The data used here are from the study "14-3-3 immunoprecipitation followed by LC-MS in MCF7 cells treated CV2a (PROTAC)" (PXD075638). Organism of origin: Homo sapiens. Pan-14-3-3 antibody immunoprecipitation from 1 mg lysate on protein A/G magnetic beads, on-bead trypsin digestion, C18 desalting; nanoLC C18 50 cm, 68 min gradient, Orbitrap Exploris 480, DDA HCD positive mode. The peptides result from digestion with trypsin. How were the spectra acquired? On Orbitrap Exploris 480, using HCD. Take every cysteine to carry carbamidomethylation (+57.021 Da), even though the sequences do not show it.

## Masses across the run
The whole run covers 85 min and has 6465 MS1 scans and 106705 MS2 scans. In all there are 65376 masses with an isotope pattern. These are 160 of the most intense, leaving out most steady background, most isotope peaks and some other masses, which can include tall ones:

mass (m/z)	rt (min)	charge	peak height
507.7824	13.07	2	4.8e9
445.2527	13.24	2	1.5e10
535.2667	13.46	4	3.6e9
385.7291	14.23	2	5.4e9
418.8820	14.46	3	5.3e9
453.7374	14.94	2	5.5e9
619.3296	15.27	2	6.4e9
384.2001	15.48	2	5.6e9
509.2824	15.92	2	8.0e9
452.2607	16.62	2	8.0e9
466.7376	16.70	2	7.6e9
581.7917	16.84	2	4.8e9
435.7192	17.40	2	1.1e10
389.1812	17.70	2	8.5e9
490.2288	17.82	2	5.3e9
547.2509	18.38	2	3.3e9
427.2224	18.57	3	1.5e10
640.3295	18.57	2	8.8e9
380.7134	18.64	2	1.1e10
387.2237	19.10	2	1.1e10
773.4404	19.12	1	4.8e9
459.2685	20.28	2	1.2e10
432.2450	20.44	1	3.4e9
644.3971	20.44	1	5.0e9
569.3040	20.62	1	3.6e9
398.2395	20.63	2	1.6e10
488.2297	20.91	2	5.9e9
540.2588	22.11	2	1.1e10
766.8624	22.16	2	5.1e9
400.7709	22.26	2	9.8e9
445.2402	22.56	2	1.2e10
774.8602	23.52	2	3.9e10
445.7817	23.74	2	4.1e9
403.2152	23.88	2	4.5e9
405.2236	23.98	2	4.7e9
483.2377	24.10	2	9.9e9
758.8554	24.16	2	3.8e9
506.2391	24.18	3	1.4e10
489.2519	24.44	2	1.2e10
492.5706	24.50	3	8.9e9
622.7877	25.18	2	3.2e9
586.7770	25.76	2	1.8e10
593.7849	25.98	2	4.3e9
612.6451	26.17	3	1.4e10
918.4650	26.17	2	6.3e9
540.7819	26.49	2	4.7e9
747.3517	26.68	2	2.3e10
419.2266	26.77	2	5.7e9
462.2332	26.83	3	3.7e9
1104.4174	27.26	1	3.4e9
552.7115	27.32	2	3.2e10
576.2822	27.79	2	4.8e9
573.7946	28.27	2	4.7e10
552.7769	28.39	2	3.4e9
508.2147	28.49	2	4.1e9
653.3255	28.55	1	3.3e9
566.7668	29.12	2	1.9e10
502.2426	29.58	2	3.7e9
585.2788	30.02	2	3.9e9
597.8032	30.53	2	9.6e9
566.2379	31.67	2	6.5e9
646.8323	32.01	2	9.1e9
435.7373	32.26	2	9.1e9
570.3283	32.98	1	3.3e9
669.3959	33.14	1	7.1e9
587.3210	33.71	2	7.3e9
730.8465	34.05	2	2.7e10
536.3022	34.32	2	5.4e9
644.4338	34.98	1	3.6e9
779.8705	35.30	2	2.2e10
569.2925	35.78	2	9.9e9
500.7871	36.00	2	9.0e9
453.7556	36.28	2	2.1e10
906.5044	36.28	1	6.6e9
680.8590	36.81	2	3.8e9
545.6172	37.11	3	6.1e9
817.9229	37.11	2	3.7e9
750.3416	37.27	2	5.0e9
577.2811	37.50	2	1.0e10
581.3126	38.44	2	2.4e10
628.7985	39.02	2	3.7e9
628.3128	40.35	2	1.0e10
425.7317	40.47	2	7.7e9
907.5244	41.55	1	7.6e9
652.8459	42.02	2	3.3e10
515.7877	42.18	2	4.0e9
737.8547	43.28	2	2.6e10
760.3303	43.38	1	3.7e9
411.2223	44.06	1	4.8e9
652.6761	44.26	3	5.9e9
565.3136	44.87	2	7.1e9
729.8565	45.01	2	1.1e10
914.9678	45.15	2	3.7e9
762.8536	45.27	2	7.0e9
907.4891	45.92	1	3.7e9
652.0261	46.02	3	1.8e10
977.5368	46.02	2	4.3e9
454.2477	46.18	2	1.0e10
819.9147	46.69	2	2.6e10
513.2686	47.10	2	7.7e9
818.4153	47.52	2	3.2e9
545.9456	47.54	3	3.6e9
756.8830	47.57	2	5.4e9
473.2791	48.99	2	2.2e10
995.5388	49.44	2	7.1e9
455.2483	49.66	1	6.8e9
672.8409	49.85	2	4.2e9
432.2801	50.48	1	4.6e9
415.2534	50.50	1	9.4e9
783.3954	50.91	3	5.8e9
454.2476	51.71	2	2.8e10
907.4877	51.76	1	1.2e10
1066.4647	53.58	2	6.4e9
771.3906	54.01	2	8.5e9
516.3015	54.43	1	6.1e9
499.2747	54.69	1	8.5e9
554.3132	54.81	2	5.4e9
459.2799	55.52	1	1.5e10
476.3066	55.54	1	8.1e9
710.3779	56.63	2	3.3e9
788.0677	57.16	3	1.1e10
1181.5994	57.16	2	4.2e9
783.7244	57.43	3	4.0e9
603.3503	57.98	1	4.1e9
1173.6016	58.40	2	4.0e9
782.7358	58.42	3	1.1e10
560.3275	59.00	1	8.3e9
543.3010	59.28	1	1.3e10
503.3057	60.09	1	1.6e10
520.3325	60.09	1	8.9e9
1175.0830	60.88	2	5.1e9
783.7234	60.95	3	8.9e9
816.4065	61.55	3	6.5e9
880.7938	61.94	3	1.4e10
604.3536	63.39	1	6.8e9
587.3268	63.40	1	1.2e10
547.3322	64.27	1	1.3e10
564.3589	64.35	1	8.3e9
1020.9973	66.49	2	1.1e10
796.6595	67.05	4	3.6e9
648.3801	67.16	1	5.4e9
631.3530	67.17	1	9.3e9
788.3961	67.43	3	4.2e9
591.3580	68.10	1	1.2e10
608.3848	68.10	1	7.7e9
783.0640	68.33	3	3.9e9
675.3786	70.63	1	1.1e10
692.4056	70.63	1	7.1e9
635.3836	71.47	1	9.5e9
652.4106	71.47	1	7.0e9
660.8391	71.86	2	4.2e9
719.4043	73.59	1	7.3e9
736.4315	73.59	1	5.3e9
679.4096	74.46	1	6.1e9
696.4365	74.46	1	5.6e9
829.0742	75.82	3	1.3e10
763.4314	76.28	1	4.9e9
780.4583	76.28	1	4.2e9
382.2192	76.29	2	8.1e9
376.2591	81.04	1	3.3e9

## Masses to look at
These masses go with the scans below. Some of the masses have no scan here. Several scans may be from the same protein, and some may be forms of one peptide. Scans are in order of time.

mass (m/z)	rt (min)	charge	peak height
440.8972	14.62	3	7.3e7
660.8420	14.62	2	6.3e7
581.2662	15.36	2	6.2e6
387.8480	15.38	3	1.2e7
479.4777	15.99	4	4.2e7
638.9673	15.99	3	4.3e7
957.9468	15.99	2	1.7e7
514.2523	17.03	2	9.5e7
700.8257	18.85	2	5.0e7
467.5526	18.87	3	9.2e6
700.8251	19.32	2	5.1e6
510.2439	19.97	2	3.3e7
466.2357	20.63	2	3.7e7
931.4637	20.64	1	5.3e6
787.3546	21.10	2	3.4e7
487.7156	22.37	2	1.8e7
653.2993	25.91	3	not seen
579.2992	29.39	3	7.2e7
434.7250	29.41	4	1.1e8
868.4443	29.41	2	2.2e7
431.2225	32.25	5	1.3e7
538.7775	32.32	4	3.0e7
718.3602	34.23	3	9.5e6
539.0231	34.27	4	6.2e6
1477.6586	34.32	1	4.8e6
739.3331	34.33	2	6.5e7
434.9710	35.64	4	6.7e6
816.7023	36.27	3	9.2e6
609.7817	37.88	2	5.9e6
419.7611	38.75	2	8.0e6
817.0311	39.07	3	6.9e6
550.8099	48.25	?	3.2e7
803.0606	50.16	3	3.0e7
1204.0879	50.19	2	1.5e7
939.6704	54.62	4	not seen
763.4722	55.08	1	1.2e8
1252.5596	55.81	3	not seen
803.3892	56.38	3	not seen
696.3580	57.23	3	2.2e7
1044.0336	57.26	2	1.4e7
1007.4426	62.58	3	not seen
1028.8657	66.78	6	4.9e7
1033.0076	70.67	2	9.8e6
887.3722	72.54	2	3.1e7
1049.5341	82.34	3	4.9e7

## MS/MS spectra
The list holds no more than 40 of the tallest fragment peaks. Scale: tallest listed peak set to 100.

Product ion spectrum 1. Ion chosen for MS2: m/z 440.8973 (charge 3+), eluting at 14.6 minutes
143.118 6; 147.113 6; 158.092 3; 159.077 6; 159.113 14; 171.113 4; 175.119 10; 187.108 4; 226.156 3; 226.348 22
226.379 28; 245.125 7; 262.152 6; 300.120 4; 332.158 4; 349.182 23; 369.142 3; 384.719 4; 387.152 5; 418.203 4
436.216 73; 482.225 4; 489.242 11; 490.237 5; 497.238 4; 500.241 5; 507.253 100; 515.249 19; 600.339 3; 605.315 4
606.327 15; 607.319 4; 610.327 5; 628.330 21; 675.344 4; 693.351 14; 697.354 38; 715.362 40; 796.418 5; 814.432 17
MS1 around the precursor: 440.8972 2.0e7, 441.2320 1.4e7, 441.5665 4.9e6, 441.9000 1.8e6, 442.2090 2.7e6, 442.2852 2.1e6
Assignments:
- 175.12: y1+ +R
- 262.15: y2+ +S
- 349.18: y3+ +S
- 436.22: y4+ +S
- 507.25: y5+ +A
- 606.33: y6+ +V
- 693.35: y7+ +S
- 226.16: b2+ +KP
- 515.25: b5+ +SDS
- 628.33: b6+ +L
- 715.36: b7+ +S
- 814.43: b8+ +V
- 158.09: y1-NH3+
- 245.13: y2-NH3+
- 332.16: y3-NH3+
- 418.20: y4-H2O+
- 489.24: y5-H2O+
- 675.34: y7-H2O+
- 497.24: b5-H2O+
- 610.33: b6-H2O+
- 697.35: b7-H2O+
- 796.42: b8-H2O+
- 600.34: a6+
- 143.12: internal VA-CO
- 159.08: internal AS
- 159.11: internal SV-CO
- 171.11: internal VA
- 187.11: internal SV
- 300.12: internal PSD
- 387.15: internal PSDS
Peptide: KPSDSLSVASSSR
Reliability: firm, 99%

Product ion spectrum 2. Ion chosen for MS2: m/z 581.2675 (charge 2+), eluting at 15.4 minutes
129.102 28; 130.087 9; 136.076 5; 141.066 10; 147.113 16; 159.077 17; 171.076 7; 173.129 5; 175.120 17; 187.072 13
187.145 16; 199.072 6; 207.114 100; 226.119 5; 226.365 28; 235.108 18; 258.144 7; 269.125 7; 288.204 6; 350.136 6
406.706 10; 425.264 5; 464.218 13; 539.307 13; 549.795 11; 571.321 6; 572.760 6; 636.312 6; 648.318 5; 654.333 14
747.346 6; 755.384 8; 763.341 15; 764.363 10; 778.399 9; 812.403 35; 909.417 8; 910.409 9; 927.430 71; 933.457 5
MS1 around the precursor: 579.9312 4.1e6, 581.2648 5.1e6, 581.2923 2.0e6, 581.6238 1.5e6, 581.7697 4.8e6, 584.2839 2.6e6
Assignments:
- 175.12: y1+ +R
- 288.20: y2+ +I
- 425.26: y3+ +H
- 539.31: y4+ +N
- 654.33: y5+ +D
- 755.38: y6+ +T
- 812.40: y7+ +G
- 406.71: y7++
- 927.43: y8+ +N(deam)
- 464.22: y8++
- 235.11: b2+ +SF
- 350.14: b3+ +N(deam)
- 909.42: y8-H2O+
- 910.41: y8-NH3+
- 207.11: a2+
- 572.76: prec-NH3++
- 141.07: internal GT-H2O
- 159.08: internal GT
Peptide: SFN(deam)GTDNHIR
Reliability: firm, 99%

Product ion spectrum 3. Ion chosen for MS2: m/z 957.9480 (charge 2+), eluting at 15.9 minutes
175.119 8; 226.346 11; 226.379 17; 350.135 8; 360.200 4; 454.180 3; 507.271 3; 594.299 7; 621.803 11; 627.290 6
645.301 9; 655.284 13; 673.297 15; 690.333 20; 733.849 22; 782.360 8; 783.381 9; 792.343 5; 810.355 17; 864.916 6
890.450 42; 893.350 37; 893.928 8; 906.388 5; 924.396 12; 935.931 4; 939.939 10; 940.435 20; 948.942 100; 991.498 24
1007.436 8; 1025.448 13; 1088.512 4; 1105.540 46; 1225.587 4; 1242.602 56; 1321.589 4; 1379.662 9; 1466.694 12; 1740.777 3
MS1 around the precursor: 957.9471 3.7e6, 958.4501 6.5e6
Assignments:
- 175.12: y1+ +R
- 360.20: y3+ +AN
- 507.27: y4+ +F
- 594.30: y5+ +S
- 890.45: y8+ +PAQ
- 991.50: y9+ +T
- 1105.54: y10+ +N
- 1242.60: y11+ +H
- 621.80: y11++
- 1379.66: y12+ +H
- 690.33: y12++
- 1466.69: y13+ +S
- 733.85: y13++
- 783.38: y14++ +V
- 864.92: y15++ +Y
- 350.14: b3+ +EGY
- 673.30: b6+ +VSH
- 810.36: b7+ +H
- 924.40: b8+ +N
- 1025.45: b9+ +T
- 1321.59: b12+ +PAQ
- 1740.78: b16+
- 1088.51: y10-NH3+
- 655.28: b6-H2O+
- 792.34: b7-H2O+
- 906.39: b8-H2O+
- 1007.44: b9-H2O+
- 645.30: a6+
- 782.36: a7+
- 948.94: prec-H2O++
Peptide: EGYVSHHNTPAQSFANR
Reliability: firm, 99%

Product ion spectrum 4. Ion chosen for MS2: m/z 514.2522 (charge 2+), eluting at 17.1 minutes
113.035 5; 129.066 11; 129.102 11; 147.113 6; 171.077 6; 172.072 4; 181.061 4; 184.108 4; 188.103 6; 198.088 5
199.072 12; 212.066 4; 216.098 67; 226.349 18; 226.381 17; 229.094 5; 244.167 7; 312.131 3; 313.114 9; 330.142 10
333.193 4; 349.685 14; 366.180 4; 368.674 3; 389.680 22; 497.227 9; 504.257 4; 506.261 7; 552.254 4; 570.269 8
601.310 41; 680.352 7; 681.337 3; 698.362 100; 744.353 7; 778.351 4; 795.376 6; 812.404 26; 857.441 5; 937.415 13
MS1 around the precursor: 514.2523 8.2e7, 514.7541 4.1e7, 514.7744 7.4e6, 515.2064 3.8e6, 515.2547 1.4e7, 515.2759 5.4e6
Assignments:
- 147.11: y1+ +K
- 333.19: y2+ +W
- 504.26: y4+ +GN
- 601.31: y5+ +P
- 698.36: y6+ +P
- 349.69: y6++
- 812.40: y7+ +N
- 216.10: b2+ +TN
- 330.14: b3+ +N
- 129.10: y1-H2O+
- 681.34: y6-NH3+
- 795.38: y7-NH3+
- 198.09: b2-H2O+
- 199.07: b2-NH3+
- 312.13: b3-H2O+
- 313.11: b3-NH3+
- 188.10: a2+
- 172.07: internal GN
- 229.09: internal NN
- 366.18: internal NPPG
- 552.25: internal PPGNW
Peptide: TNNPPGNWK
Reliability: firm, 99%

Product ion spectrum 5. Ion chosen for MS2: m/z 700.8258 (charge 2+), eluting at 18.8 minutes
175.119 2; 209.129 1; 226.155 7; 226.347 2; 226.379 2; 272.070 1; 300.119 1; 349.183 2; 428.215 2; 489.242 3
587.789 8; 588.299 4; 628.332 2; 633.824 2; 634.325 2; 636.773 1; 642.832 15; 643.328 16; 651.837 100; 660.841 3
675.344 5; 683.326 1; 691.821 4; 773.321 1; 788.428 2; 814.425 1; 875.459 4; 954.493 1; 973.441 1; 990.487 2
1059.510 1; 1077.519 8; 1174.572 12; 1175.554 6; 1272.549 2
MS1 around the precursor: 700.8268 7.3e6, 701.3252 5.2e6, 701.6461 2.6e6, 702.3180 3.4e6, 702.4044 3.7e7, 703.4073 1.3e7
Compared with scan 1, this peptide measures about 79.97 Da heavier. Recurring here: that scan's b2+, b6+, b8+, y1+ and y3+. Shifted by that mass: that scan's y7+ to 773.32.
Assignments:
- 175.12: y1+ +R
- 349.18: y3+ +SS
- 773.32: y7+
- 973.44: y9+ +SL
- 1272.55: y12+ +PSD
- 636.77: y12++
- 226.16: b2+ +KP
- 428.22: b4+ +SD
- 628.33: b6+ +SL
- 814.43: b8+ +SV
- 489.24: y5-H3PO4+
- 675.34: y7-H3PO4+
- 788.43: y8-H3PO4+
- 875.46: y9-H3PO4+
- 990.49: y10-H3PO4+
- 1077.52: y11-H3PO4+
- 1174.57: y12-H3PO4+
- 587.79: y12-H3PO4++
- 209.13: b2-NH3+
- 954.49: b10-H3PO4+
- 651.84: prec-H3PO4++
- 691.82: prec-H2O++
- 300.12: internal PSD
Peptide: KPSDSLSVAS(ph)SSR
Reliability: good, 90%

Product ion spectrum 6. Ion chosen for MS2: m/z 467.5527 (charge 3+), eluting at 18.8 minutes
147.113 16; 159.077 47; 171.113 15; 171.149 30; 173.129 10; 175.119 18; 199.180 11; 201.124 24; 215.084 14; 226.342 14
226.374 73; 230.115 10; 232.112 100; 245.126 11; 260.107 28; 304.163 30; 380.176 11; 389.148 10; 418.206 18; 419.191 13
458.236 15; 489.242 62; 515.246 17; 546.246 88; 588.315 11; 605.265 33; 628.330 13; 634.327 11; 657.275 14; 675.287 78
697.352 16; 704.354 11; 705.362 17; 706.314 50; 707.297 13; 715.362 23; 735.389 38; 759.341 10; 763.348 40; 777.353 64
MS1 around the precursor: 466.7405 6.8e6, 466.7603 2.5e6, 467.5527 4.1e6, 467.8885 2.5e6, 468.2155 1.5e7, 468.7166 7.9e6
Compared with scan 1, the neutral mass is about 79.97 Da heavier. Recurring here: that scan's b5+, b6+, b7+ and y1+.
Assignments:
- 175.12: y1+ +R
- 515.25: b5+
- 628.33: b6+ +L
- 715.36: b7+ +S
- 245.13: y2-NH3+
- 418.21: y4-H3PO4+
- 489.24: y5-H3PO4+
- 588.32: y6-H3PO4+
- 697.35: b7-H2O+
- 605.27: b12-NH3++
Peptide: KPSDSLSVAS(ph)SSR
Reliability: good, 85%
Other possibilities: KPSDSLSVASSS(ph)R (speculative, 5%); KPSDSLSVASS(ph)SR (speculative, 5%)
These differ only in where the modification sits.

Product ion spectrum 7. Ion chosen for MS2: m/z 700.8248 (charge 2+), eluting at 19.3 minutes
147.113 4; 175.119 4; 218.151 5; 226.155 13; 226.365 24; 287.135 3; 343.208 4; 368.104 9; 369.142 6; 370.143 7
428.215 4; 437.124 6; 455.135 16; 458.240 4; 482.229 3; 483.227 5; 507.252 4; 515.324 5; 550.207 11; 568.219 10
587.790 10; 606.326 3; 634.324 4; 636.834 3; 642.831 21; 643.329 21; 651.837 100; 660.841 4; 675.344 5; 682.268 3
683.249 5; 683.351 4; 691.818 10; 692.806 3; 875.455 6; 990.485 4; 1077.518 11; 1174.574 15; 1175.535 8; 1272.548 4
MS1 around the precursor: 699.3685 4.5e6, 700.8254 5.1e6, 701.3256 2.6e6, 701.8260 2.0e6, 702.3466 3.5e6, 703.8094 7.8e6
The same precursor as scan 5. A modification may sit on another residue here, which would move the fragments between the two sites. Shared peaks include that scan's b2+, b4+, y1+ and y12+.
Assignments:
- 175.12: y1+ +R
- 507.25: y5+
- 606.33: y6+ +V
- 1272.55: y12+
- 226.16: b2+ +KP
- 428.22: b4+ +SD
- 675.34: y7-H3PO4+
- 875.46: y9-H3PO4+
- 990.49: y10-H3PO4+
- 1077.52: y11-H3PO4+
- 1174.57: y12-H3PO4+
- 587.79: y12-H3PO4++
- 651.84: prec-H3PO4++
- 691.82: prec-H2O++
Peptide: KPSDSLS(ph)VASSSR
Reliability: good, 90%
Other possibilities: KPSDS(ph)LSVASSSR (speculative, 10%)
These differ only in where the modification sits.

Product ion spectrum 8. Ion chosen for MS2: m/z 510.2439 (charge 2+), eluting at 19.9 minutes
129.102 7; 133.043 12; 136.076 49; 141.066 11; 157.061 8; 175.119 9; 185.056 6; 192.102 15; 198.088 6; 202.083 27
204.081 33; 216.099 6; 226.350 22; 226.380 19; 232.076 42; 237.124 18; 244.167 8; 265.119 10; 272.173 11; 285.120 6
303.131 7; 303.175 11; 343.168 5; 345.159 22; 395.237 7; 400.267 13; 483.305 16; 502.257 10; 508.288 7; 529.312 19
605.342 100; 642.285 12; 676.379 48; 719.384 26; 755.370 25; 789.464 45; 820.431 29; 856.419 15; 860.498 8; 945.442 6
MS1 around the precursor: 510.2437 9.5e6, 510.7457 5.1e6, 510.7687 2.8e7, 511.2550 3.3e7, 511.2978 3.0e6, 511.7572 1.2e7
Assignments:
- 642.29: y5+
- 755.37: y6+ +L
- 856.42: y7+ +T
- 265.12: b2+ +YT
- 129.10: y1-H2O+
- 237.12: a2+
- 136.08: Y immonium
Peptide: YTLNEHDK
Reliability: fair, 65%

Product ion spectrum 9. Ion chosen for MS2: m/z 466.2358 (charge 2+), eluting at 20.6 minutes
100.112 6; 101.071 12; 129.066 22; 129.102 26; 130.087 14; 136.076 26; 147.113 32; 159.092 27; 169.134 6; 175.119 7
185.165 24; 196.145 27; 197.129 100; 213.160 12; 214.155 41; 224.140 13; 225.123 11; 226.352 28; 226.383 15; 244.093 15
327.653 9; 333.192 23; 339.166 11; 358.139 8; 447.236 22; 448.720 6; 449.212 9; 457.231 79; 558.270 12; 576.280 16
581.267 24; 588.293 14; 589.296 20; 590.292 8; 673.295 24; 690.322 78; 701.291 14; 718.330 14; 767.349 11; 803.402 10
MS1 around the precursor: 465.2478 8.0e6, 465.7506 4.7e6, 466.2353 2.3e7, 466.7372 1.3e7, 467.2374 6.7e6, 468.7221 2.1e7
Assignments:
- 147.11: y1+ +K
- 333.19: y2+ +W
- 447.24: y3+ +N
- 576.28: y4+ +E
- 690.32: y5+ +N
- 803.40: y6+ +I
- 129.10: y1-H2O+
- 130.09: y1-NH3+
- 558.27: y4-H2O+
- 673.30: y5-NH3+
- 224.14: b2-H2O+
- 225.12: b2-NH3+
- 339.17: b3-NH3+
- 581.27: b5-H2O+
- 767.35: b6-H2O+
- 101.07: a1+
- 214.16: a2+
- 457.23: prec-H2O++
- 244.09: internal NE
- 358.14: internal NEN
- 159.09: W immonium
Peptide: QINENWK
Reliability: firm, 99%

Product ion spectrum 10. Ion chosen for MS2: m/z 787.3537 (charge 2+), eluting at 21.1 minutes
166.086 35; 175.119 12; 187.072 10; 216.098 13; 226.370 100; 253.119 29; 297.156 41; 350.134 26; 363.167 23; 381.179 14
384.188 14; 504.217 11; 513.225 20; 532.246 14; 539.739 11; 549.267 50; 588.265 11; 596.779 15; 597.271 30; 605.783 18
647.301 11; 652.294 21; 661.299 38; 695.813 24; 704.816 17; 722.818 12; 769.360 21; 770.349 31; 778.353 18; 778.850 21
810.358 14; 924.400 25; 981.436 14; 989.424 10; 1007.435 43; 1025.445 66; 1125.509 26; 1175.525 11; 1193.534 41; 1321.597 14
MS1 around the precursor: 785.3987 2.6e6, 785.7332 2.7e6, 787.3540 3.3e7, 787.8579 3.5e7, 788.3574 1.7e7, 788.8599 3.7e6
Against scan 3, the neutral mass is about 341.19 Da lighter. The peaks in common include scan 3's b3+, b7+, b8+, b9+ and b12+. Shifted by that mass: scan 3's y4+ to 166.09 (y1+ here), y8+ to 549.27 (y5+ here), y13+ to 1125.51 (y10+ here).
Assignments:
- 166.09: y1+ +F
- 253.12: y2+ +S
- 381.18: y3+ +Q
- 549.27: y5+ +PA
- 1125.51: y10+
- 187.07: b2+ +EG
- 350.13: b3+ +Y
- 810.36: b7+
- 924.40: b8+ +N
- 1025.45: b9+ +T
- 513.23: b9++
- 1193.53: b11+ +PA
- 597.27: b11++
- 1321.60: b12+ +Q
- 661.30: b12++
- 704.82: b13++ +S
- 363.17: y3-H2O+
- 532.25: y5-NH3+
- 1007.44: b9-H2O+
- 504.22: b9-H2O++
- 1175.53: b11-H2O+
- 588.27: b11-H2O++
- 652.29: b12-H2O++
- 695.81: b13-H2O++
- 778.35: prec-H2O++
- 778.85: prec-NH3++
- 216.10: internal NT
- 297.16: internal PAQ
- 384.19: internal NTPA
Peptide: EGYVSHHNTPAQSF
Reliability: firm, 99%

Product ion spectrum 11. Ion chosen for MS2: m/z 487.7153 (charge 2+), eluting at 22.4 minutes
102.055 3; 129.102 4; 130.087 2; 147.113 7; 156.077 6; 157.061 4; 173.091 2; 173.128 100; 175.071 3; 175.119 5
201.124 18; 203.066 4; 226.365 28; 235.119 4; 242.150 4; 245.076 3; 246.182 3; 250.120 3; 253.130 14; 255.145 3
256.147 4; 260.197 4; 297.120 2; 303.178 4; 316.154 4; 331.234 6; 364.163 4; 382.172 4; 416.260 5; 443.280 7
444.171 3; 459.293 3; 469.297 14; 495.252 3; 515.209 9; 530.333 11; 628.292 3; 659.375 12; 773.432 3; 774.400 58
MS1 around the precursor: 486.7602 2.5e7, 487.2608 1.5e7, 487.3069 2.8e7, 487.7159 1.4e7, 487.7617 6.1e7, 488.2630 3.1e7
Assignments:
- 156.08: y1+ +H
- 253.13: y2+ +P
- 382.17: y3+ +E
- 495.25: y4+ +I
- 203.07: b2+ +SD
- 235.12: y2-H2O+
- 364.16: y3-H2O+
- 175.07: a2+
- 102.06: E immonium
Peptide: SDNYIEPH
Reliability: good, 85%

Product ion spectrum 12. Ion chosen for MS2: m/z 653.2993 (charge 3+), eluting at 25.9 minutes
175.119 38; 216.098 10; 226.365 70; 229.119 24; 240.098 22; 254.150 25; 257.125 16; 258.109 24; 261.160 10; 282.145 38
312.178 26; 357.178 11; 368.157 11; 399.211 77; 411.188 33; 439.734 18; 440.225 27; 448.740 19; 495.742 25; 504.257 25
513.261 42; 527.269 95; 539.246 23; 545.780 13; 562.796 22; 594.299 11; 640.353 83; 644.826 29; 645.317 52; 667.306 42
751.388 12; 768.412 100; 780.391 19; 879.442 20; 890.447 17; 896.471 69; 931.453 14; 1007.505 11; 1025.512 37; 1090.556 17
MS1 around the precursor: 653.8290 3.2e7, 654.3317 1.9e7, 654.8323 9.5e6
Assignments:
- 175.12: y1+ +R
- 594.30: y5+
- 890.45: y8+ +PAQ
Peptide: (carb)-EGYVSHHNTPAQSFANR
Reliability: speculative, 25%

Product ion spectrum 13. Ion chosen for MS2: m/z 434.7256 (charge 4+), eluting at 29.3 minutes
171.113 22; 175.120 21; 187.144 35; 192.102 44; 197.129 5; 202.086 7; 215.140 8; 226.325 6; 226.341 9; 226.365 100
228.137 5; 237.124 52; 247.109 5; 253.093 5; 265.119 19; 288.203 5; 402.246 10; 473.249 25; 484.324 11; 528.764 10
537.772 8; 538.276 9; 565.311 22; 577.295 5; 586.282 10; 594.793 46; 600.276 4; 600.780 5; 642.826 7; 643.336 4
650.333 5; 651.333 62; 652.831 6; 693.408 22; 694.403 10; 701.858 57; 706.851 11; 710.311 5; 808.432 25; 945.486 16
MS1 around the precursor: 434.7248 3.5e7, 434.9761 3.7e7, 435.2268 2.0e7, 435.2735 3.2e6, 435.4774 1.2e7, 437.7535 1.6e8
Assignments:
- 175.12: y1+ +R
- 288.20: y2+ +I
- 402.25: y3+ +N
- 565.31: y4+ +Y
- 693.41: y5+ +K
- 808.43: y6+ +D
- 945.49: y7+ +H
- 473.25: y7++
- 537.77: y8++ +E
- 594.79: y9++ +N
- 651.33: y10++ +L
- 701.86: y11++ +T
- 171.11: b2+ +GI
- 528.76: y8-H2O++
- 642.83: y10-NH3++
- 187.14: internal TL-CO
- 197.13: internal TL-H2O
- 215.14: internal TL
- 228.14: internal LN
- 237.12: internal YT-CO
- 247.11: internal YT-H2O
- 253.09: internal HD
- 265.12: internal YT
- 538.28: y8++ M+1
Peptide: GIYTLNEHDKYNIR
Reliability: firm, 99%

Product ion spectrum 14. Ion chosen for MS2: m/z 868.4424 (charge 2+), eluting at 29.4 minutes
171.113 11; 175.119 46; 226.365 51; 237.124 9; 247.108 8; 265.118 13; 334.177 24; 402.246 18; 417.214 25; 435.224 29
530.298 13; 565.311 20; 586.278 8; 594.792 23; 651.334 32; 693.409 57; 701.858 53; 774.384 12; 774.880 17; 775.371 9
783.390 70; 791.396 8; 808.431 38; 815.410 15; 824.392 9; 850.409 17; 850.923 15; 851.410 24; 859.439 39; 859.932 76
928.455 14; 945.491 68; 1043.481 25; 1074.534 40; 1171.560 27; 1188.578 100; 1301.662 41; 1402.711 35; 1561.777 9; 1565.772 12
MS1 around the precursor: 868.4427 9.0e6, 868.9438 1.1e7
The same neutral mass as scan 13, in a different charge state and at about the same time. Shared peaks include that scan's y3+, y4+, y5+, y6+, y7+, y9++, y10++ and y11++.
Assignments:
- 175.12: y1+ +R
- 402.25: y3+ +NI
- 565.31: y4+ +Y
- 693.41: y5+ +K
- 808.43: y6+ +D
- 945.49: y7+ +H
- 1074.53: y8+ +E
- 1188.58: y9+ +N
- 594.79: y9++
- 1301.66: y10+ +L
- 651.33: y10++
- 1402.71: y11+ +T
- 701.86: y11++
- 1565.77: y12+ +Y
- 783.39: y12++
- 171.11: b2+ +GI
- 334.18: b3+ +Y
- 435.22: b4+ +T
- 791.40: b7+ +LNE
- 928.46: b8+ +H
- 1043.48: b9+ +D
- 1561.78: b13+
- 586.28: y9-NH3++
- 774.38: y12-H2O++
- 774.88: y12-NH3++
- 417.21: b4-H2O+
- 530.30: b5-H2O+
- 859.44: prec-H2O++
- 859.93: prec-NH3++
- 237.12: internal YT-CO
- 247.11: internal YT-H2O
- 265.12: internal YT
Peptide: GIYTLNEHDKYNIR
Reliability: firm, 99%

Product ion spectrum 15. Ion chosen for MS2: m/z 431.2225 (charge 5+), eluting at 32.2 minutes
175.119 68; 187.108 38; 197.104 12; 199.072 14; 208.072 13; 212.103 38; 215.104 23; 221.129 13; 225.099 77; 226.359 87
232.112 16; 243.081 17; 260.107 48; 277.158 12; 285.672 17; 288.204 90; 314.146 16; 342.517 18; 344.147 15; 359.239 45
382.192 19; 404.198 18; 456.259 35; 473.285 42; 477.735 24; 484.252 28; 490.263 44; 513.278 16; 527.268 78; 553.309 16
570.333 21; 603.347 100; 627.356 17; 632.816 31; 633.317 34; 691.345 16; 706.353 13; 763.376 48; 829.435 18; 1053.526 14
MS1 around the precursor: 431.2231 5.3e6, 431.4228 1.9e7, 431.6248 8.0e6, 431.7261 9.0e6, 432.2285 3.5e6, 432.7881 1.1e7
Assignments:
- 175.12: y1+ +R
- 288.20: y2+ +I
- 359.24: y3+ +A
- 473.29: y4+ +N
- 570.33: y5+ +P
- 285.67: y5++
- 627.36: y6+ +G
- 225.10: b2+ +SH
- 404.20: b7++
- 477.74: b8++ +F
- 1053.53: b9+ +V
- 527.27: b9++
- 632.82: b11++ +PN
- 706.35: b12++ +F
- 763.38: b13++ +N
- 456.26: y4-NH3+
- 553.31: y5-NH3+
- 277.16: y5-NH3++
- 197.10: a2+
- 212.10: internal PN
- 633.32: b11++ M+1
Peptide: SHGYKPHFVPNFNGPNAIR
Reliability: firm, 99%

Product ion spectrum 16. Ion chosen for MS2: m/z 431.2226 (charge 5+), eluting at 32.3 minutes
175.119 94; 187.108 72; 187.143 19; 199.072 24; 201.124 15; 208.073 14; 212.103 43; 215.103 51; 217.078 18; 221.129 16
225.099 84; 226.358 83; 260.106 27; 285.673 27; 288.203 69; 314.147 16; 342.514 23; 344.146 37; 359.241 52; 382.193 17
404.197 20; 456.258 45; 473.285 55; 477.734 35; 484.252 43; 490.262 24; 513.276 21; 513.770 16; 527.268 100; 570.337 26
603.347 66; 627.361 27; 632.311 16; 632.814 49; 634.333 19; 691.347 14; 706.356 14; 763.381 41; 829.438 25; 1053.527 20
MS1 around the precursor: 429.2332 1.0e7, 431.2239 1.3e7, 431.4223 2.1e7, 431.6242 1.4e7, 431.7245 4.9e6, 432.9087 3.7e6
Same precursor as scan 15 and at about the same time. Shared peaks include that scan's b12++, y1+, y2+, y3+, y4+, y5+, y5++ and y6+.
Assignments:
- 175.12: y1+ +R
- 288.20: y2+ +I
- 359.24: y3+ +A
- 473.29: y4+ +N
- 570.34: y5+ +P
- 285.67: y5++
- 627.36: y6+ +G
- 225.10: b2+ +SH
- 404.20: b7++
- 477.73: b8++ +F
- 1053.53: b9+ +V
- 527.27: b9++
- 632.81: b11++ +PN
- 706.36: b12++ +F
- 456.26: y4-NH3+
- 212.10: internal PN
Peptide: SHGYKPHFVPNFNGPNAIR
Reliability: firm, 99%

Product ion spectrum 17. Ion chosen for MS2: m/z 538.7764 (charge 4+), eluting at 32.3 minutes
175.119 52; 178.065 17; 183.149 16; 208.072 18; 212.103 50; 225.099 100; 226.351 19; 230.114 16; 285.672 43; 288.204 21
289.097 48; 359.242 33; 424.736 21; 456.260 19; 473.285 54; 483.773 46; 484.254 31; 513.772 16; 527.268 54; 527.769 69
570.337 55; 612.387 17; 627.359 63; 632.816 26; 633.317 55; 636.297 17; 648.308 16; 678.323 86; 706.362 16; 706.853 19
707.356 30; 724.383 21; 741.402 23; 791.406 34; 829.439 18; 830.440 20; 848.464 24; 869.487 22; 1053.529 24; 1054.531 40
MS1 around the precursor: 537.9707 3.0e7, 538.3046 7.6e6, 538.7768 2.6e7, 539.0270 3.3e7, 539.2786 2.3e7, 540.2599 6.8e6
The same neutral mass as scan 16, at another charge and at about the same time. Shared peaks include that scan's b11++, y1+, y2+, y3+, y4+, y5+, y5++ and y6+.
Assignments:
- 175.12: y1+ +R
- 288.20: y2+ +I
- 359.24: y3+ +A
- 473.29: y4+ +N
- 570.34: y5+ +P
- 285.67: y5++
- 627.36: y6+ +G
- 741.40: y7+ +N
- 225.10: b2+ +SH
- 1053.53: b9+
- 527.27: b9++
- 632.82: b11++ +PN
- 456.26: y4-NH3+
- 212.10: internal PN
- 527.77: b9++ M+1
Peptide: SHGYKPHFVPNFNGPNAIR
Reliability: firm, 99%

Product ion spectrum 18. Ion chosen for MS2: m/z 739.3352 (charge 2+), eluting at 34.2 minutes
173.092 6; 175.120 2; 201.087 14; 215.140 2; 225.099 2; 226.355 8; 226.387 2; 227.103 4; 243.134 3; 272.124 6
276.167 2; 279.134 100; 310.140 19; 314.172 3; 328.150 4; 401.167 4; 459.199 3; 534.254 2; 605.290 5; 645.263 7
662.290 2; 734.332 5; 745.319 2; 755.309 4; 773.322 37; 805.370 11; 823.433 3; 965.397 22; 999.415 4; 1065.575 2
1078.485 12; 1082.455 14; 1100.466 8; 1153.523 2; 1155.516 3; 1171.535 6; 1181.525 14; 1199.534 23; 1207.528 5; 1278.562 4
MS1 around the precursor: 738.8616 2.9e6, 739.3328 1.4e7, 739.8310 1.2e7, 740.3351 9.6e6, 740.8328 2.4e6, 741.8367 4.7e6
Assignments:
- 279.13: y2+ +PY
- 225.10: b2+ +HS
- 459.20: b4+ +YA
- 645.26: b6+ +GE
- 773.32: b7+ +Q
- 999.42: b9+ +PE
- 1100.47: b10+ +T
- 1199.53: b11+ +V
- 755.31: b7-H2O+
- 1082.46: b10-H2O+
- 1181.53: b11-H2O+
- 1171.54: a11+
- 227.10: internal PE
- 310.14: internal PET-H2O
- 328.15: internal PET
Peptide: HSYAGEQPETVPY
Reliability: firm, 99%

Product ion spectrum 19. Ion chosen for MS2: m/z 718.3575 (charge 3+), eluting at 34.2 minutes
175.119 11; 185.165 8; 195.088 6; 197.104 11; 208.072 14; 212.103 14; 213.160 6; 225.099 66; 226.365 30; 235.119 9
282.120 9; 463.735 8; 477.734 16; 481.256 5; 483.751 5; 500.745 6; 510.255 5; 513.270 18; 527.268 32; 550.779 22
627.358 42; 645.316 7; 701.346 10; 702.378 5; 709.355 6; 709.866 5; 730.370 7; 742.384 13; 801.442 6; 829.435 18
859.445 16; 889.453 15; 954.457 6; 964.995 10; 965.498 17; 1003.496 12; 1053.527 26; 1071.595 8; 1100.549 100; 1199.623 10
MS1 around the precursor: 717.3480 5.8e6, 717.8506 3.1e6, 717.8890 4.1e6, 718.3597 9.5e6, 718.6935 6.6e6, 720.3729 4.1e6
Against scan 16, this peptide measures about 0.97 Da heavier. Shared peaks include scan 16's b2+, b8++, b9+, b9++, y1+ and y6+.
Assignments:
- 175.12: y1+ +R
- 627.36: y6+
- 742.38: y7+ +N(deam)
- 889.45: y8+ +F
- 1003.50: y9+ +N
- 1100.55: y10+ +P
- 550.78: y10++
- 1199.62: y11+ +V
- 965.00: y17++
- 225.10: b2+ +SH
- 282.12: b3+ +G
- 954.46: b8+
- 477.73: b8++
- 1053.53: b9+ +V
- 527.27: b9++
- 197.10: a2+
- 195.09: internal HG
- 212.10: internal PN
- 235.12: internal PH
- 481.26: internal PHFV
- 965.50: y17++ M+1
Peptide: SHGYKPHFVPNFN(deam)GPNAIR
Reliability: firm, 99%

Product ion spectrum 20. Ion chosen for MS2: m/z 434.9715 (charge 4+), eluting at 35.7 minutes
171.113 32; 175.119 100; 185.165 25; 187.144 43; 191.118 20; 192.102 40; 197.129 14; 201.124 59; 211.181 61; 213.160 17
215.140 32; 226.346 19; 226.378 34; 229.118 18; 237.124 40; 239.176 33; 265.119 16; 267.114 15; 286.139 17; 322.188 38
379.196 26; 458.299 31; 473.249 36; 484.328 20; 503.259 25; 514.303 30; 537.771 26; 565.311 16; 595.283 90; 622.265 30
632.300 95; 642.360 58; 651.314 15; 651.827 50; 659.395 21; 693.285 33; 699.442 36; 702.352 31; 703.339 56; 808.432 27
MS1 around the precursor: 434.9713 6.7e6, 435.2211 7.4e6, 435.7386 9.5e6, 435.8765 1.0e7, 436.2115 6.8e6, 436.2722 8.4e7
Compared with scan 13, the neutral mass is about 0.98 Da heavier. Shared peaks include that scan's b2+, y1+, y4+, y6+, y7++ and y8++. Shifted by that mass, divided by the ion's charge: that scan's y9++ to 595.28, y10++ to 651.83, y11++ to 702.35.
Assignments:
- 175.12: y1+ +R
- 565.31: y4+ +YNI
- 808.43: y6+ +DK
- 473.25: y7++ +H
- 537.77: y8++ +E
- 595.28: y9++ +N(deam)
- 651.83: y10++ +L
- 702.35: y11++ +T
- 171.11: b2+ +GI
Peptide: GIYTLN(deam)EHDKYNIR
Reliability: firm, 99%

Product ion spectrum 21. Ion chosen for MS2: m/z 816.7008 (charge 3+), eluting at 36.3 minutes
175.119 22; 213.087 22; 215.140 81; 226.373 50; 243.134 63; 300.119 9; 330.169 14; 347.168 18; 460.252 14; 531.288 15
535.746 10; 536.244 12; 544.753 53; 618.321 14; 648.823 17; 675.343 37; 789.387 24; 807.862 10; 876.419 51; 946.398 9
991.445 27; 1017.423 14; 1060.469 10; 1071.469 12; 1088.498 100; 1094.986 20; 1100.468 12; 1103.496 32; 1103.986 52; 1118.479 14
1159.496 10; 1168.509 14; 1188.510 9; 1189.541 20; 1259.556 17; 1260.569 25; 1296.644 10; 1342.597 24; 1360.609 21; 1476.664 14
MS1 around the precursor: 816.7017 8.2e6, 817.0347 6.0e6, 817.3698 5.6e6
Assignments:
- 175.12: y1+ +R
- 347.17: y3+ +GD
- 460.25: y4+ +L
- 531.29: y5+ +A
- 618.32: y6+ +S
- 675.34: y7+ +G
- 789.39: y8+ +N
- 876.42: y9+ +S
- 991.45: y10+ +D
- 1088.50: y11+ +P
- 544.75: y11++
- 1189.54: y12+ +T
- 1476.66: y15+ +SEA
- 1103.50: y21++
- 243.13: b2+ +IE
- 330.17: b3+ +S
- 1188.51: b10+
- 1259.56: b11+ +A
- 1360.61: b12+ +T
- 1071.47: y11-NH3+
- 535.75: y11-H2O++
- 536.24: y11-NH3++
- 1159.50: y22-NH3++
- 1342.60: b12-H2O+
- 215.14: a2+
- 213.09: internal PD
- 300.12: internal PDS
- 1260.57: b11+ M+1
Peptide: IESYLNDHSEATPDSNGSALGDR
Reliability: firm, 99%

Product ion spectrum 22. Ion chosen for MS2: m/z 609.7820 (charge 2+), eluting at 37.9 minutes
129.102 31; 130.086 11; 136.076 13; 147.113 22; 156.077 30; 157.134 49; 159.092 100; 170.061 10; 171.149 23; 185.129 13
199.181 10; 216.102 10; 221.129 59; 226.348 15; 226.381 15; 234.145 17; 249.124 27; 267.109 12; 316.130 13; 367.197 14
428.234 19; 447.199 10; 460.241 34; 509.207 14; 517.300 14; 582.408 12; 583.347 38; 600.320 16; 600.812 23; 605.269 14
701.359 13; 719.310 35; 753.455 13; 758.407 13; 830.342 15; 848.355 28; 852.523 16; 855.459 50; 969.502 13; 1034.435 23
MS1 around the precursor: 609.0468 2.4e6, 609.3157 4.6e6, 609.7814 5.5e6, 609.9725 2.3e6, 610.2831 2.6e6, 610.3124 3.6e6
Assignments:
- 156.08: y1+ +H
- 447.20: y3+ +YQ
- 605.27: y5+ +GT
- 719.31: y6+ +N
- 848.36: y7+ +E
- 1034.44: y8+ +W
- 185.13: b2+ +AL
- 267.11: y2-NH3+
- 830.34: y7-H2O+
- 509.21: y8-NH3++
- 157.13: a2+
- 136.08: Y immonium
- 159.09: W immonium
Peptide: ALWENGTYQH
Reliability: firm, 99%

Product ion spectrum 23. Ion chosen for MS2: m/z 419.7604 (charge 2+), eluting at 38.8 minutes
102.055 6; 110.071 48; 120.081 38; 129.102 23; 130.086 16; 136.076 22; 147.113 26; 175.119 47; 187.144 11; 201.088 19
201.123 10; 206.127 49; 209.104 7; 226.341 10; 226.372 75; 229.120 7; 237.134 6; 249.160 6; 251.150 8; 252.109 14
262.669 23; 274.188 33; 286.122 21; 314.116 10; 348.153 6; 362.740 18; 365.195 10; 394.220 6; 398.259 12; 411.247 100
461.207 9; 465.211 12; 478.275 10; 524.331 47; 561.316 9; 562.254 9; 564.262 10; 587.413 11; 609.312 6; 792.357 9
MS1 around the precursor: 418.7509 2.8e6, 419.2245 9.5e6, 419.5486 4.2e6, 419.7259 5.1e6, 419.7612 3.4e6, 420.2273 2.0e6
Assignments:
- 147.11: y1+ +K
- 587.41: y5+
- 362.74: y6++ +H
- 252.11: b2+ +(carb)-AH
- 365.20: b3+ +L
- 478.28: b4+ +L
- 129.10: y1-H2O+
- 130.09: y1-NH3+
- 561.32: b5-H2O+
- 411.25: prec-NH3++
- 110.07: H immonium
Peptide: (carb)-AHLLTIK
Reliability: good, 85%

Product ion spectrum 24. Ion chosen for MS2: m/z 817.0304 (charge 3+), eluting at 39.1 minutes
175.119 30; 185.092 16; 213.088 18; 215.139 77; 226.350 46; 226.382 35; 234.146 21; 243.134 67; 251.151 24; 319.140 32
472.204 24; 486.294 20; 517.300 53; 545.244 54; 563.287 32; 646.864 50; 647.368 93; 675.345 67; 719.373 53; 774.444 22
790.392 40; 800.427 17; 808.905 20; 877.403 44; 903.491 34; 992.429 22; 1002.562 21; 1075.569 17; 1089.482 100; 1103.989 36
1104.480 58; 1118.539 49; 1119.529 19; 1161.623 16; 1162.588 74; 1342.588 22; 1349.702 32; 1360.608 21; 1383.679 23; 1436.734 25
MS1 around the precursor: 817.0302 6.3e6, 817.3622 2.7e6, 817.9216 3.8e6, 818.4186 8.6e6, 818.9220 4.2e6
Against scan 21, the neutral mass is about 0.99 Da heavier. The peaks in common include that scan's b2+, b12+, y1+ and y7+. Moved by the same mass, divided by the ion's charge: scan 21's y9+ to 877.40, y10+ to 992.43, y11+ to 1089.48, y11++ to 545.24, y21++ to 1103.99.
Assignments:
- 175.12: y1+ +R
- 675.35: y7+
- 877.40: y9+ +SN(deam)
- 992.43: y10+ +D
- 1089.48: y11+ +P
- 545.24: y11++
- 1103.99: y21++
- 243.13: b2+ +IE
- 1360.61: b12+
- 1342.59: b12-H2O+
- 215.14: a2+
Peptide: IESYLNDHSEATPDSN(deam)GSALGDR
Reliability: good, 90%

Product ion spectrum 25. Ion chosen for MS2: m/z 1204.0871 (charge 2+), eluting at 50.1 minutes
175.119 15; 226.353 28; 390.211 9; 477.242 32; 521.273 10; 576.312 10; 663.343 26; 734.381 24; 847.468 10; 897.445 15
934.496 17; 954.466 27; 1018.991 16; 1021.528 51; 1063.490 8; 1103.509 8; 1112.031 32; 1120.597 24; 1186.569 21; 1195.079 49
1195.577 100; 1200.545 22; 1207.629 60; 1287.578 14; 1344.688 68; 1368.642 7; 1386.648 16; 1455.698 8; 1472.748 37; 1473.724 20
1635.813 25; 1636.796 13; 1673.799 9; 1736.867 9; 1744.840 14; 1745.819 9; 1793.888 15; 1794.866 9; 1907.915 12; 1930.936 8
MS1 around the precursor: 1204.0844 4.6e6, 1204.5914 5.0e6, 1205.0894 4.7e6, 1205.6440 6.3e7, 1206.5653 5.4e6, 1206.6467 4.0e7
Relative to scan 22, this peptide measures about 1188.61 Da heavier. Shifted by that mass: that scan's y1+ to 1344.69 (y13+ here), y3+ to 1635.81 (y15+ here), y5+ to 1793.89 (y17+ here), y6+ to 1907.92 (y18+ here).
Assignments:
- 175.12: y1+ +R
- 390.21: y3+ +SQ
- 477.24: y4+ +S
- 576.31: y5+ +V
- 663.34: y6+ +S
- 734.38: y7+ +A
- 847.47: y8+ +L
- 934.50: y9+ +S
- 1021.53: y10+ +S
- 1120.60: y11+ +V
- 1207.63: y12+ +S
- 1344.69: y13+ +H
- 1472.75: y14+ +Q
- 1635.81: y15+ +Y
- 1736.87: y16+ +T
- 1793.89: y17+ +G
- 897.45: y17++
- 1907.92: y18+ +N
- 954.47: y18++
- 1018.99: y19++ +E
- 1112.03: y20++ +W
- 1063.49: b9+
- 1200.55: b10+ +H
- 1287.58: b11+ +S
- 1386.65: b12+ +V
- 1673.80: b15+ +SSL
- 1744.84: b16+ +A
- 1930.94: b18+ +SV
- 1103.51: y20-NH3++
- 1368.64: b12-H2O+
- 1195.08: prec-H2O++
- 1195.58: prec-NH3++
Peptide: ALWENGTYQHSVSSLASVSSQR
Reliability: firm, 99%

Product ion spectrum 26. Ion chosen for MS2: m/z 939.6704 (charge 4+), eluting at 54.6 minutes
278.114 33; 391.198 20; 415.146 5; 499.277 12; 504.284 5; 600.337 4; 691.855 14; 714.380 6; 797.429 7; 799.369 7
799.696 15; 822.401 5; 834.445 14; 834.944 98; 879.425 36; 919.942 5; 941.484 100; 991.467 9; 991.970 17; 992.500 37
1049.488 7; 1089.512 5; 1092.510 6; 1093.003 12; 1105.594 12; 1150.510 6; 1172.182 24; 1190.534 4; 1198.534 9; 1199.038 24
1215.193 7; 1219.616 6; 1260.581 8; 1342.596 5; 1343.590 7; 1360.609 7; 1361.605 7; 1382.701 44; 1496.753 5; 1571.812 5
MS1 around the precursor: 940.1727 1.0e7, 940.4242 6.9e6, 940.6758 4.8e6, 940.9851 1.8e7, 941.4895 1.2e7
Assignments:
- 600.34: y5+
- 714.38: y6+ +N
- 1049.49: y9+ +GYD
- 991.47: y18++
- 1092.51: y20++ +SN(deam)
- 1198.53: y22++ +PD
- 799.37: y22+++
- 1360.61: b12+
- 1342.60: b12-H2O+
- 1343.59: b12-NH3+
- 991.97: y18++ M+1
- 1093.00: y20++ M+1
- 1199.04: y22++ M+1
- 1361.61: b12+ M+1
Peptide: IESYLNDHSEATPDSN(deam)GSALGDRFEGYDNPENLK
Reliability: tentative, 40%

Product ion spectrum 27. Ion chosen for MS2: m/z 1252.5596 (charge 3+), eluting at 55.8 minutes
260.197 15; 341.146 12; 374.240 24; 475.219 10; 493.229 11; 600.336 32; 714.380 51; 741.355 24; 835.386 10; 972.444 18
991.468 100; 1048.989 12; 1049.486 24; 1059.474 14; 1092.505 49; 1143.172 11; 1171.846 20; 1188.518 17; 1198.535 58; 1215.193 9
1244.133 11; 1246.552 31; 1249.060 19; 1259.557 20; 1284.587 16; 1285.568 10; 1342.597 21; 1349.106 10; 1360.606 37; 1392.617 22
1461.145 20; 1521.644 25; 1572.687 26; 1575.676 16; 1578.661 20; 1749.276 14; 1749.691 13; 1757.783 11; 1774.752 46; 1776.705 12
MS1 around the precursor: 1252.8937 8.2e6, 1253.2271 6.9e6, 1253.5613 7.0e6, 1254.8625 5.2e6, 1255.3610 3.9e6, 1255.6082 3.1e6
Against scan 21, the neutral mass is about 1307.58 Da heavier. Shared peaks include scan 21's b10+, b11+ and b12+. Moved by the same mass, divided by the ion's charge: that scan's y11++ to 1198.54 (y22++ here).
Assignments:
- 260.20: y2+ +LK
- 374.24: y3+ +N
- 600.34: y5+ +PE
- 714.38: y6+ +N
- 1049.49: y9+ +GYD
- 741.36: y12++ +RFE
- 991.47: y18++
- 1048.99: y19++ +N(deam)
- 1092.51: y20++ +S
- 1198.54: y22++ +PD
- 1249.06: y23++ +T
- 1284.59: y24++ +A
- 1349.11: y25++ +E
- 1392.62: y26++ +S
- 1461.15: y27++ +H
- 1575.68: y29++ +ND
- 1171.85: y32+++ +SYL
- 493.23: b4+
- 835.39: b7+ +LND
- 972.44: b8+ +H
- 1059.47: b9+ +S
- 1188.52: b10+ +E
- 1259.56: b11+ +A
- 1360.61: b12+ +T
- 1572.69: b14+ +PD
- 1774.75: b16+ +SN(deam)
- 1521.64: b28++
- 1578.66: b29++ +N
- 475.22: b4-H2O+
- 1342.60: b12-H2O+
- 1246.55: prec-H2O+++
- 341.15: internal NPE
Peptide: IESYLNDHSEATPDSN(deam)GSALGDRFEGYDNPENLK
Reliability: firm, 98%

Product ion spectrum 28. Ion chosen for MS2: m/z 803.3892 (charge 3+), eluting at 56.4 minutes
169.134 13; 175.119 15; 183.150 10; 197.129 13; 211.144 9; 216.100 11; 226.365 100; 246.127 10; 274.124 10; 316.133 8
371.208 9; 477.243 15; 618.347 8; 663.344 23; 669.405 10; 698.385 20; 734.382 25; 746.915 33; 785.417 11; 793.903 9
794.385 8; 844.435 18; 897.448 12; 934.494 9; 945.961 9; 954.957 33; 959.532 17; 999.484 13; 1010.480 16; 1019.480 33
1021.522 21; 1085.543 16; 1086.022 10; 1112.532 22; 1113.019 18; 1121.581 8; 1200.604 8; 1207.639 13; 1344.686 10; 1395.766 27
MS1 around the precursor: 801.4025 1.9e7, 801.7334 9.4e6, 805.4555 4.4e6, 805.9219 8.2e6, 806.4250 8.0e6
Compared with scan 25, this peptide measures about 0.99 Da heavier. Shared peaks include that scan's y4+, y6+, y7+, y9+, y10+, y12+, y13+ and y17++. Shifted by that mass, divided by the ion's charge: scan 25's y18++ to 954.96, y19++ to 1019.48, y20++ to 1112.53.
Assignments:
- 175.12: y1+ +R
- 477.24: y4+ +SSQ
- 663.34: y6+ +SV
- 734.38: y7+ +A
- 934.49: y9+ +SL
- 1021.52: y10+ +S
- 1207.64: y12+ +SV
- 1344.69: y13+ +H
- 897.45: y17++
- 954.96: y18++ +N(deam)
- 1019.48: y19++ +E
- 1112.53: y20++ +W
- 371.21: b3+ +ALW
- 945.96: y18-H2O++
- 1010.48: y19-H2O++
Peptide: ALWEN(deam)GTYQHSVSSLASVSSQR
Reliability: firm, 98%

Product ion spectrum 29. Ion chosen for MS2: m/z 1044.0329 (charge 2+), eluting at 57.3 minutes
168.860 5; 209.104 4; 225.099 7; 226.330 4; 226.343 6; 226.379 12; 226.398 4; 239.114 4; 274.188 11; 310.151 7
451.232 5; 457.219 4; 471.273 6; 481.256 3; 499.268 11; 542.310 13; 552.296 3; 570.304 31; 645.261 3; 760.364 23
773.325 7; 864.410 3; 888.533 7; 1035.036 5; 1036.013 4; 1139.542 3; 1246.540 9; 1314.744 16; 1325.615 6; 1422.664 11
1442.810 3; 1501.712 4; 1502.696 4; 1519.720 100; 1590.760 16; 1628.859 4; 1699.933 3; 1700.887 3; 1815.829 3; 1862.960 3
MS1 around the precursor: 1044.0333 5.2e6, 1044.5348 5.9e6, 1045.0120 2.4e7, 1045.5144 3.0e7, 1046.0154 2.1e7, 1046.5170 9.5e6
Against scan 18, the neutral mass is about 609.40 Da heavier. Recurring here: that scan's b2+, b6+ and b7+. Shifted by that mass: scan 18's y2+ to 888.53 (y7+ here).
Assignments:
- 888.53: y7+
- 1314.74: y11+
- 1442.81: y12+ +Q
- 1628.86: y14+ +GE
- 1699.93: y15+ +A
- 1862.96: y16+ +Y
- 225.10: b2+ +HS
- 645.26: b6+
- 773.33: b7+ +Q
- 1035.04: prec-H2O++
Peptide: HSYAGEQPETVPYLLLNR
Reliability: good, 90%

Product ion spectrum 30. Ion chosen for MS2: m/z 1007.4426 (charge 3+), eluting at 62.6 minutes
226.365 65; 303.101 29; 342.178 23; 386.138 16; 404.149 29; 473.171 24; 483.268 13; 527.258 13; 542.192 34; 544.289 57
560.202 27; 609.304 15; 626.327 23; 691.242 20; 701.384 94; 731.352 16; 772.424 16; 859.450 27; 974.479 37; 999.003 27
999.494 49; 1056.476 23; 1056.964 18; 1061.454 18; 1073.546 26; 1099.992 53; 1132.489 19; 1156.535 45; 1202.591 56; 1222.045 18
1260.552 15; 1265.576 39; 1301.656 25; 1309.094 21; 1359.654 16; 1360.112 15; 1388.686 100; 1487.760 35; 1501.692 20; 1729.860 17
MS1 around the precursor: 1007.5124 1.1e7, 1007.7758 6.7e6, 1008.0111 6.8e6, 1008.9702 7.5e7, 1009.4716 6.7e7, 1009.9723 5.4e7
Assignments:
- 544.29: y4+
- 1265.58: y10+
- 1056.48: y17++
- 1099.99: y18++ +S
- 1156.54: y19++ +L
- 1222.05: y20++ +M
- 1309.09: y22++ +SS
- 303.10: b2+ +(ac)-ME
- 404.15: b3+ +T
- 527.26: y4-NH3+
- 386.14: b3-H2O+
- 473.17: b4-H2O+
- 560.20: b5-H2O+
- 691.24: b6-H2O+
Peptide: (ac)-METSSMLSSLNDECKSDNYIEPHYK
Reliability: good, 90%
Likely interfering peptide: GQVGGQVSVEVDSAPGTDLAK (2+, m/z 1007.51): b4+ 342.18, b7+ 626.33, y7+ 701.38, y8+ 772.42, y9+ 859.45, y10+ 974.48, y11+ 1073.55, y12+ 1202.59, y13+ 1301.66, y14+ 1388.69, y15+ 1487.76, y18+ 1729.86

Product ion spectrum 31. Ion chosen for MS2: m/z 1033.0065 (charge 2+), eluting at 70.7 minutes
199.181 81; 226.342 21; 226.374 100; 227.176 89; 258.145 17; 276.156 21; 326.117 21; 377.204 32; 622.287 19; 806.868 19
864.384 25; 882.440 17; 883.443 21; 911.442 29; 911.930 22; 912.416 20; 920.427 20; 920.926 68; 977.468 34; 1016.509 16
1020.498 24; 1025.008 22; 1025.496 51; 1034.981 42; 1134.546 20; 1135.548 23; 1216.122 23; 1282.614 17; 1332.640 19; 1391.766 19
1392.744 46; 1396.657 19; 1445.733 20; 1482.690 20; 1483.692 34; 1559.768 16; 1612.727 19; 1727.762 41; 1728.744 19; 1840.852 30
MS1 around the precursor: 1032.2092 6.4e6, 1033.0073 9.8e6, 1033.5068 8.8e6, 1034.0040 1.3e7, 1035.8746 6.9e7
Assignments:
- 276.16: y2+ +EK
- 377.20: y3+ +T
- 622.29: y5+ +NM
- 882.44: y7+ +FL
- 227.18: b2+ +IL
- 258.15: y2-H2O+
- 199.18: a2+
Peptide: ILLDESNFNHFLNMTEK
Reliability: good, 90%

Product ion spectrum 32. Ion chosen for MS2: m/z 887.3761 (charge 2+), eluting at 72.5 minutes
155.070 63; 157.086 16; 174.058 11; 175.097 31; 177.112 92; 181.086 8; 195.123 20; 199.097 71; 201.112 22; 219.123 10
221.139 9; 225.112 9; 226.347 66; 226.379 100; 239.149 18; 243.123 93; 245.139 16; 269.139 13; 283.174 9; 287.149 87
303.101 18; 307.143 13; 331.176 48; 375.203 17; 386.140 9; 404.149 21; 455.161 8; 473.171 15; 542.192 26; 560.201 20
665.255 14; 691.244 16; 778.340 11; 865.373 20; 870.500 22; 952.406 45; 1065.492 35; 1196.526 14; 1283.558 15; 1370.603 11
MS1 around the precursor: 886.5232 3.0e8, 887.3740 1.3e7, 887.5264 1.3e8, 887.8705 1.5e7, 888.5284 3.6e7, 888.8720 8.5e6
Assignments:
- 307.14: y2+ +CK
- 665.26: y5+ +NDE
- 778.34: y6+ +L
- 865.37: y7+ +S
- 952.41: y8+ +S
- 1065.49: y9+ +L
- 1196.53: y10+ +M
- 1283.56: y11+ +S
- 1370.60: y12+ +S
- 174.06: b1+ +(ac)-M
- 303.10: b2+ +E
- 404.15: b3+ +T
- 386.14: b3-H2O+
- 473.17: b4-H2O+
- 560.20: b5-H2O+
- 691.24: b6-H2O+
Peptide: (ac)-METSSMLSSLNDECK
Reliability: good, 90%

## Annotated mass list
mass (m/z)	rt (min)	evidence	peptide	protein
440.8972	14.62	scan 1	KPSDSLSVASSSR	FAM83B
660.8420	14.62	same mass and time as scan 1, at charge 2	KPSDSLSVASSSR	FAM83B
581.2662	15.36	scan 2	SFN(deam)GTDNHIR	FAM83B
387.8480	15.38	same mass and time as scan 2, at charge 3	SFN(deam)GTDNHIR	FAM83B
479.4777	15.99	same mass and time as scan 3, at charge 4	EGYVSHHNTPAQSFANR	FAM83B
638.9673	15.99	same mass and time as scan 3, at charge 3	EGYVSHHNTPAQSFANR	FAM83B
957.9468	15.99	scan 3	EGYVSHHNTPAQSFANR	FAM83B
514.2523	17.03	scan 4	TNNPPGNWK	FAM83B
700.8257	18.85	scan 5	KPSDSLSVAS(ph)SSR	FAM83B
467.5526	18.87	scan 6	KPSDSLSVAS(ph)SSR (site uncertain)	FAM83B
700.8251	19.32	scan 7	KPSDSLS(ph)VASSSR (site uncertain)	FAM83B
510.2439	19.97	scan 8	YTLNEHDK (uncertain)	FAM83B, if the peptide is right
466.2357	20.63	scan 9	QINENWK	FAM83B
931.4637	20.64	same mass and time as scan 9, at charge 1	QINENWK	FAM83B
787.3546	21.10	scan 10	EGYVSHHNTPAQSF	FAM83B
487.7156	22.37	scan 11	SDNYIEPH	FAM83B
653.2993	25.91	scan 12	(carb)-EGYVSHHNTPAQSFANR (only a guess)	FAM83B, if the peptide is right
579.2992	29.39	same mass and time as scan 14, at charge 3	GIYTLNEHDKYNIR	FAM83B
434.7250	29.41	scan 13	GIYTLNEHDKYNIR	FAM83B
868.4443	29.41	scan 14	GIYTLNEHDKYNIR	FAM83B
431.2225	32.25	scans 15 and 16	SHGYKPHFVPNFNGPNAIR	FAM83B
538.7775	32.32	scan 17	SHGYKPHFVPNFNGPNAIR	FAM83B
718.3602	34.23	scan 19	SHGYKPHFVPNFN(deam)GPNAIR	FAM83B
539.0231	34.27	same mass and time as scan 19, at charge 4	SHGYKPHFVPNFN(deam)GPNAIR	FAM83B
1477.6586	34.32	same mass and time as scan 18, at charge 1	HSYAGEQPETVPY	FAM83B
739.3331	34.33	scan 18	HSYAGEQPETVPY	FAM83B
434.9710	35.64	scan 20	GIYTLN(deam)EHDKYNIR	FAM83B
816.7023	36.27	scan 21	IESYLNDHSEATPDSNGSALGDR	FAM83B
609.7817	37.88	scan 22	ALWENGTYQH	FAM83B
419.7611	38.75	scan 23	(carb)-AHLLTIK	FAM83B
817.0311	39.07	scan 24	IESYLNDHSEATPDSN(deam)GSALGDR	FAM83B
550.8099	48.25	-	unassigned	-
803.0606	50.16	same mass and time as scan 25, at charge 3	ALWENGTYQHSVSSLASVSSQR	FAM83B
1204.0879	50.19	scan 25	ALWENGTYQHSVSSLASVSSQR	FAM83B
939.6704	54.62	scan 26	IESYLNDHSEATPDSN(deam)GSALGDRFEGYDNPENLK (only a guess)	FAM83B, if the peptide is right
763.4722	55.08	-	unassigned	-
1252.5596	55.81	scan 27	IESYLNDHSEATPDSN(deam)GSALGDRFEGYDNPENLK	FAM83B
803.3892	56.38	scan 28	ALWEN(deam)GTYQHSVSSLASVSSQR	FAM83B
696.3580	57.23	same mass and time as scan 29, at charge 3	HSYAGEQPETVPYLLLNR	FAM83B
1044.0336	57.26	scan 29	HSYAGEQPETVPYLLLNR	FAM83B
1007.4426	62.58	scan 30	(ac)-METSSMLSSLNDECKSDNYIEPHYK	FAM83B
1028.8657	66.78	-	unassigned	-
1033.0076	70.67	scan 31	ILLDESNFNHFLNMTEK	FAM83B
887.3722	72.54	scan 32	(ac)-METSSMLSSLNDECK	FAM83B
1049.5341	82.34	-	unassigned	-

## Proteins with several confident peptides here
- Scans 1, 2, 3, 4, 5, 6, 7, 9, 10, 11, 13, 14, 15, 16, 17, 18, 19, 20, 21, 22, 23, 24, 25, 27, 28, 29, 30, 31 and 32: 19 peptides of Protein FAM83B (FAM83B, Q5T0W9). These scans cover residues 1-25, 130-136, 178-194, 299-320, 341-373, 379-385, 387-404, 409-447, 466-475 and 497-530 of its 1011 residues. Scans 8, 12 and 26 may belong here too.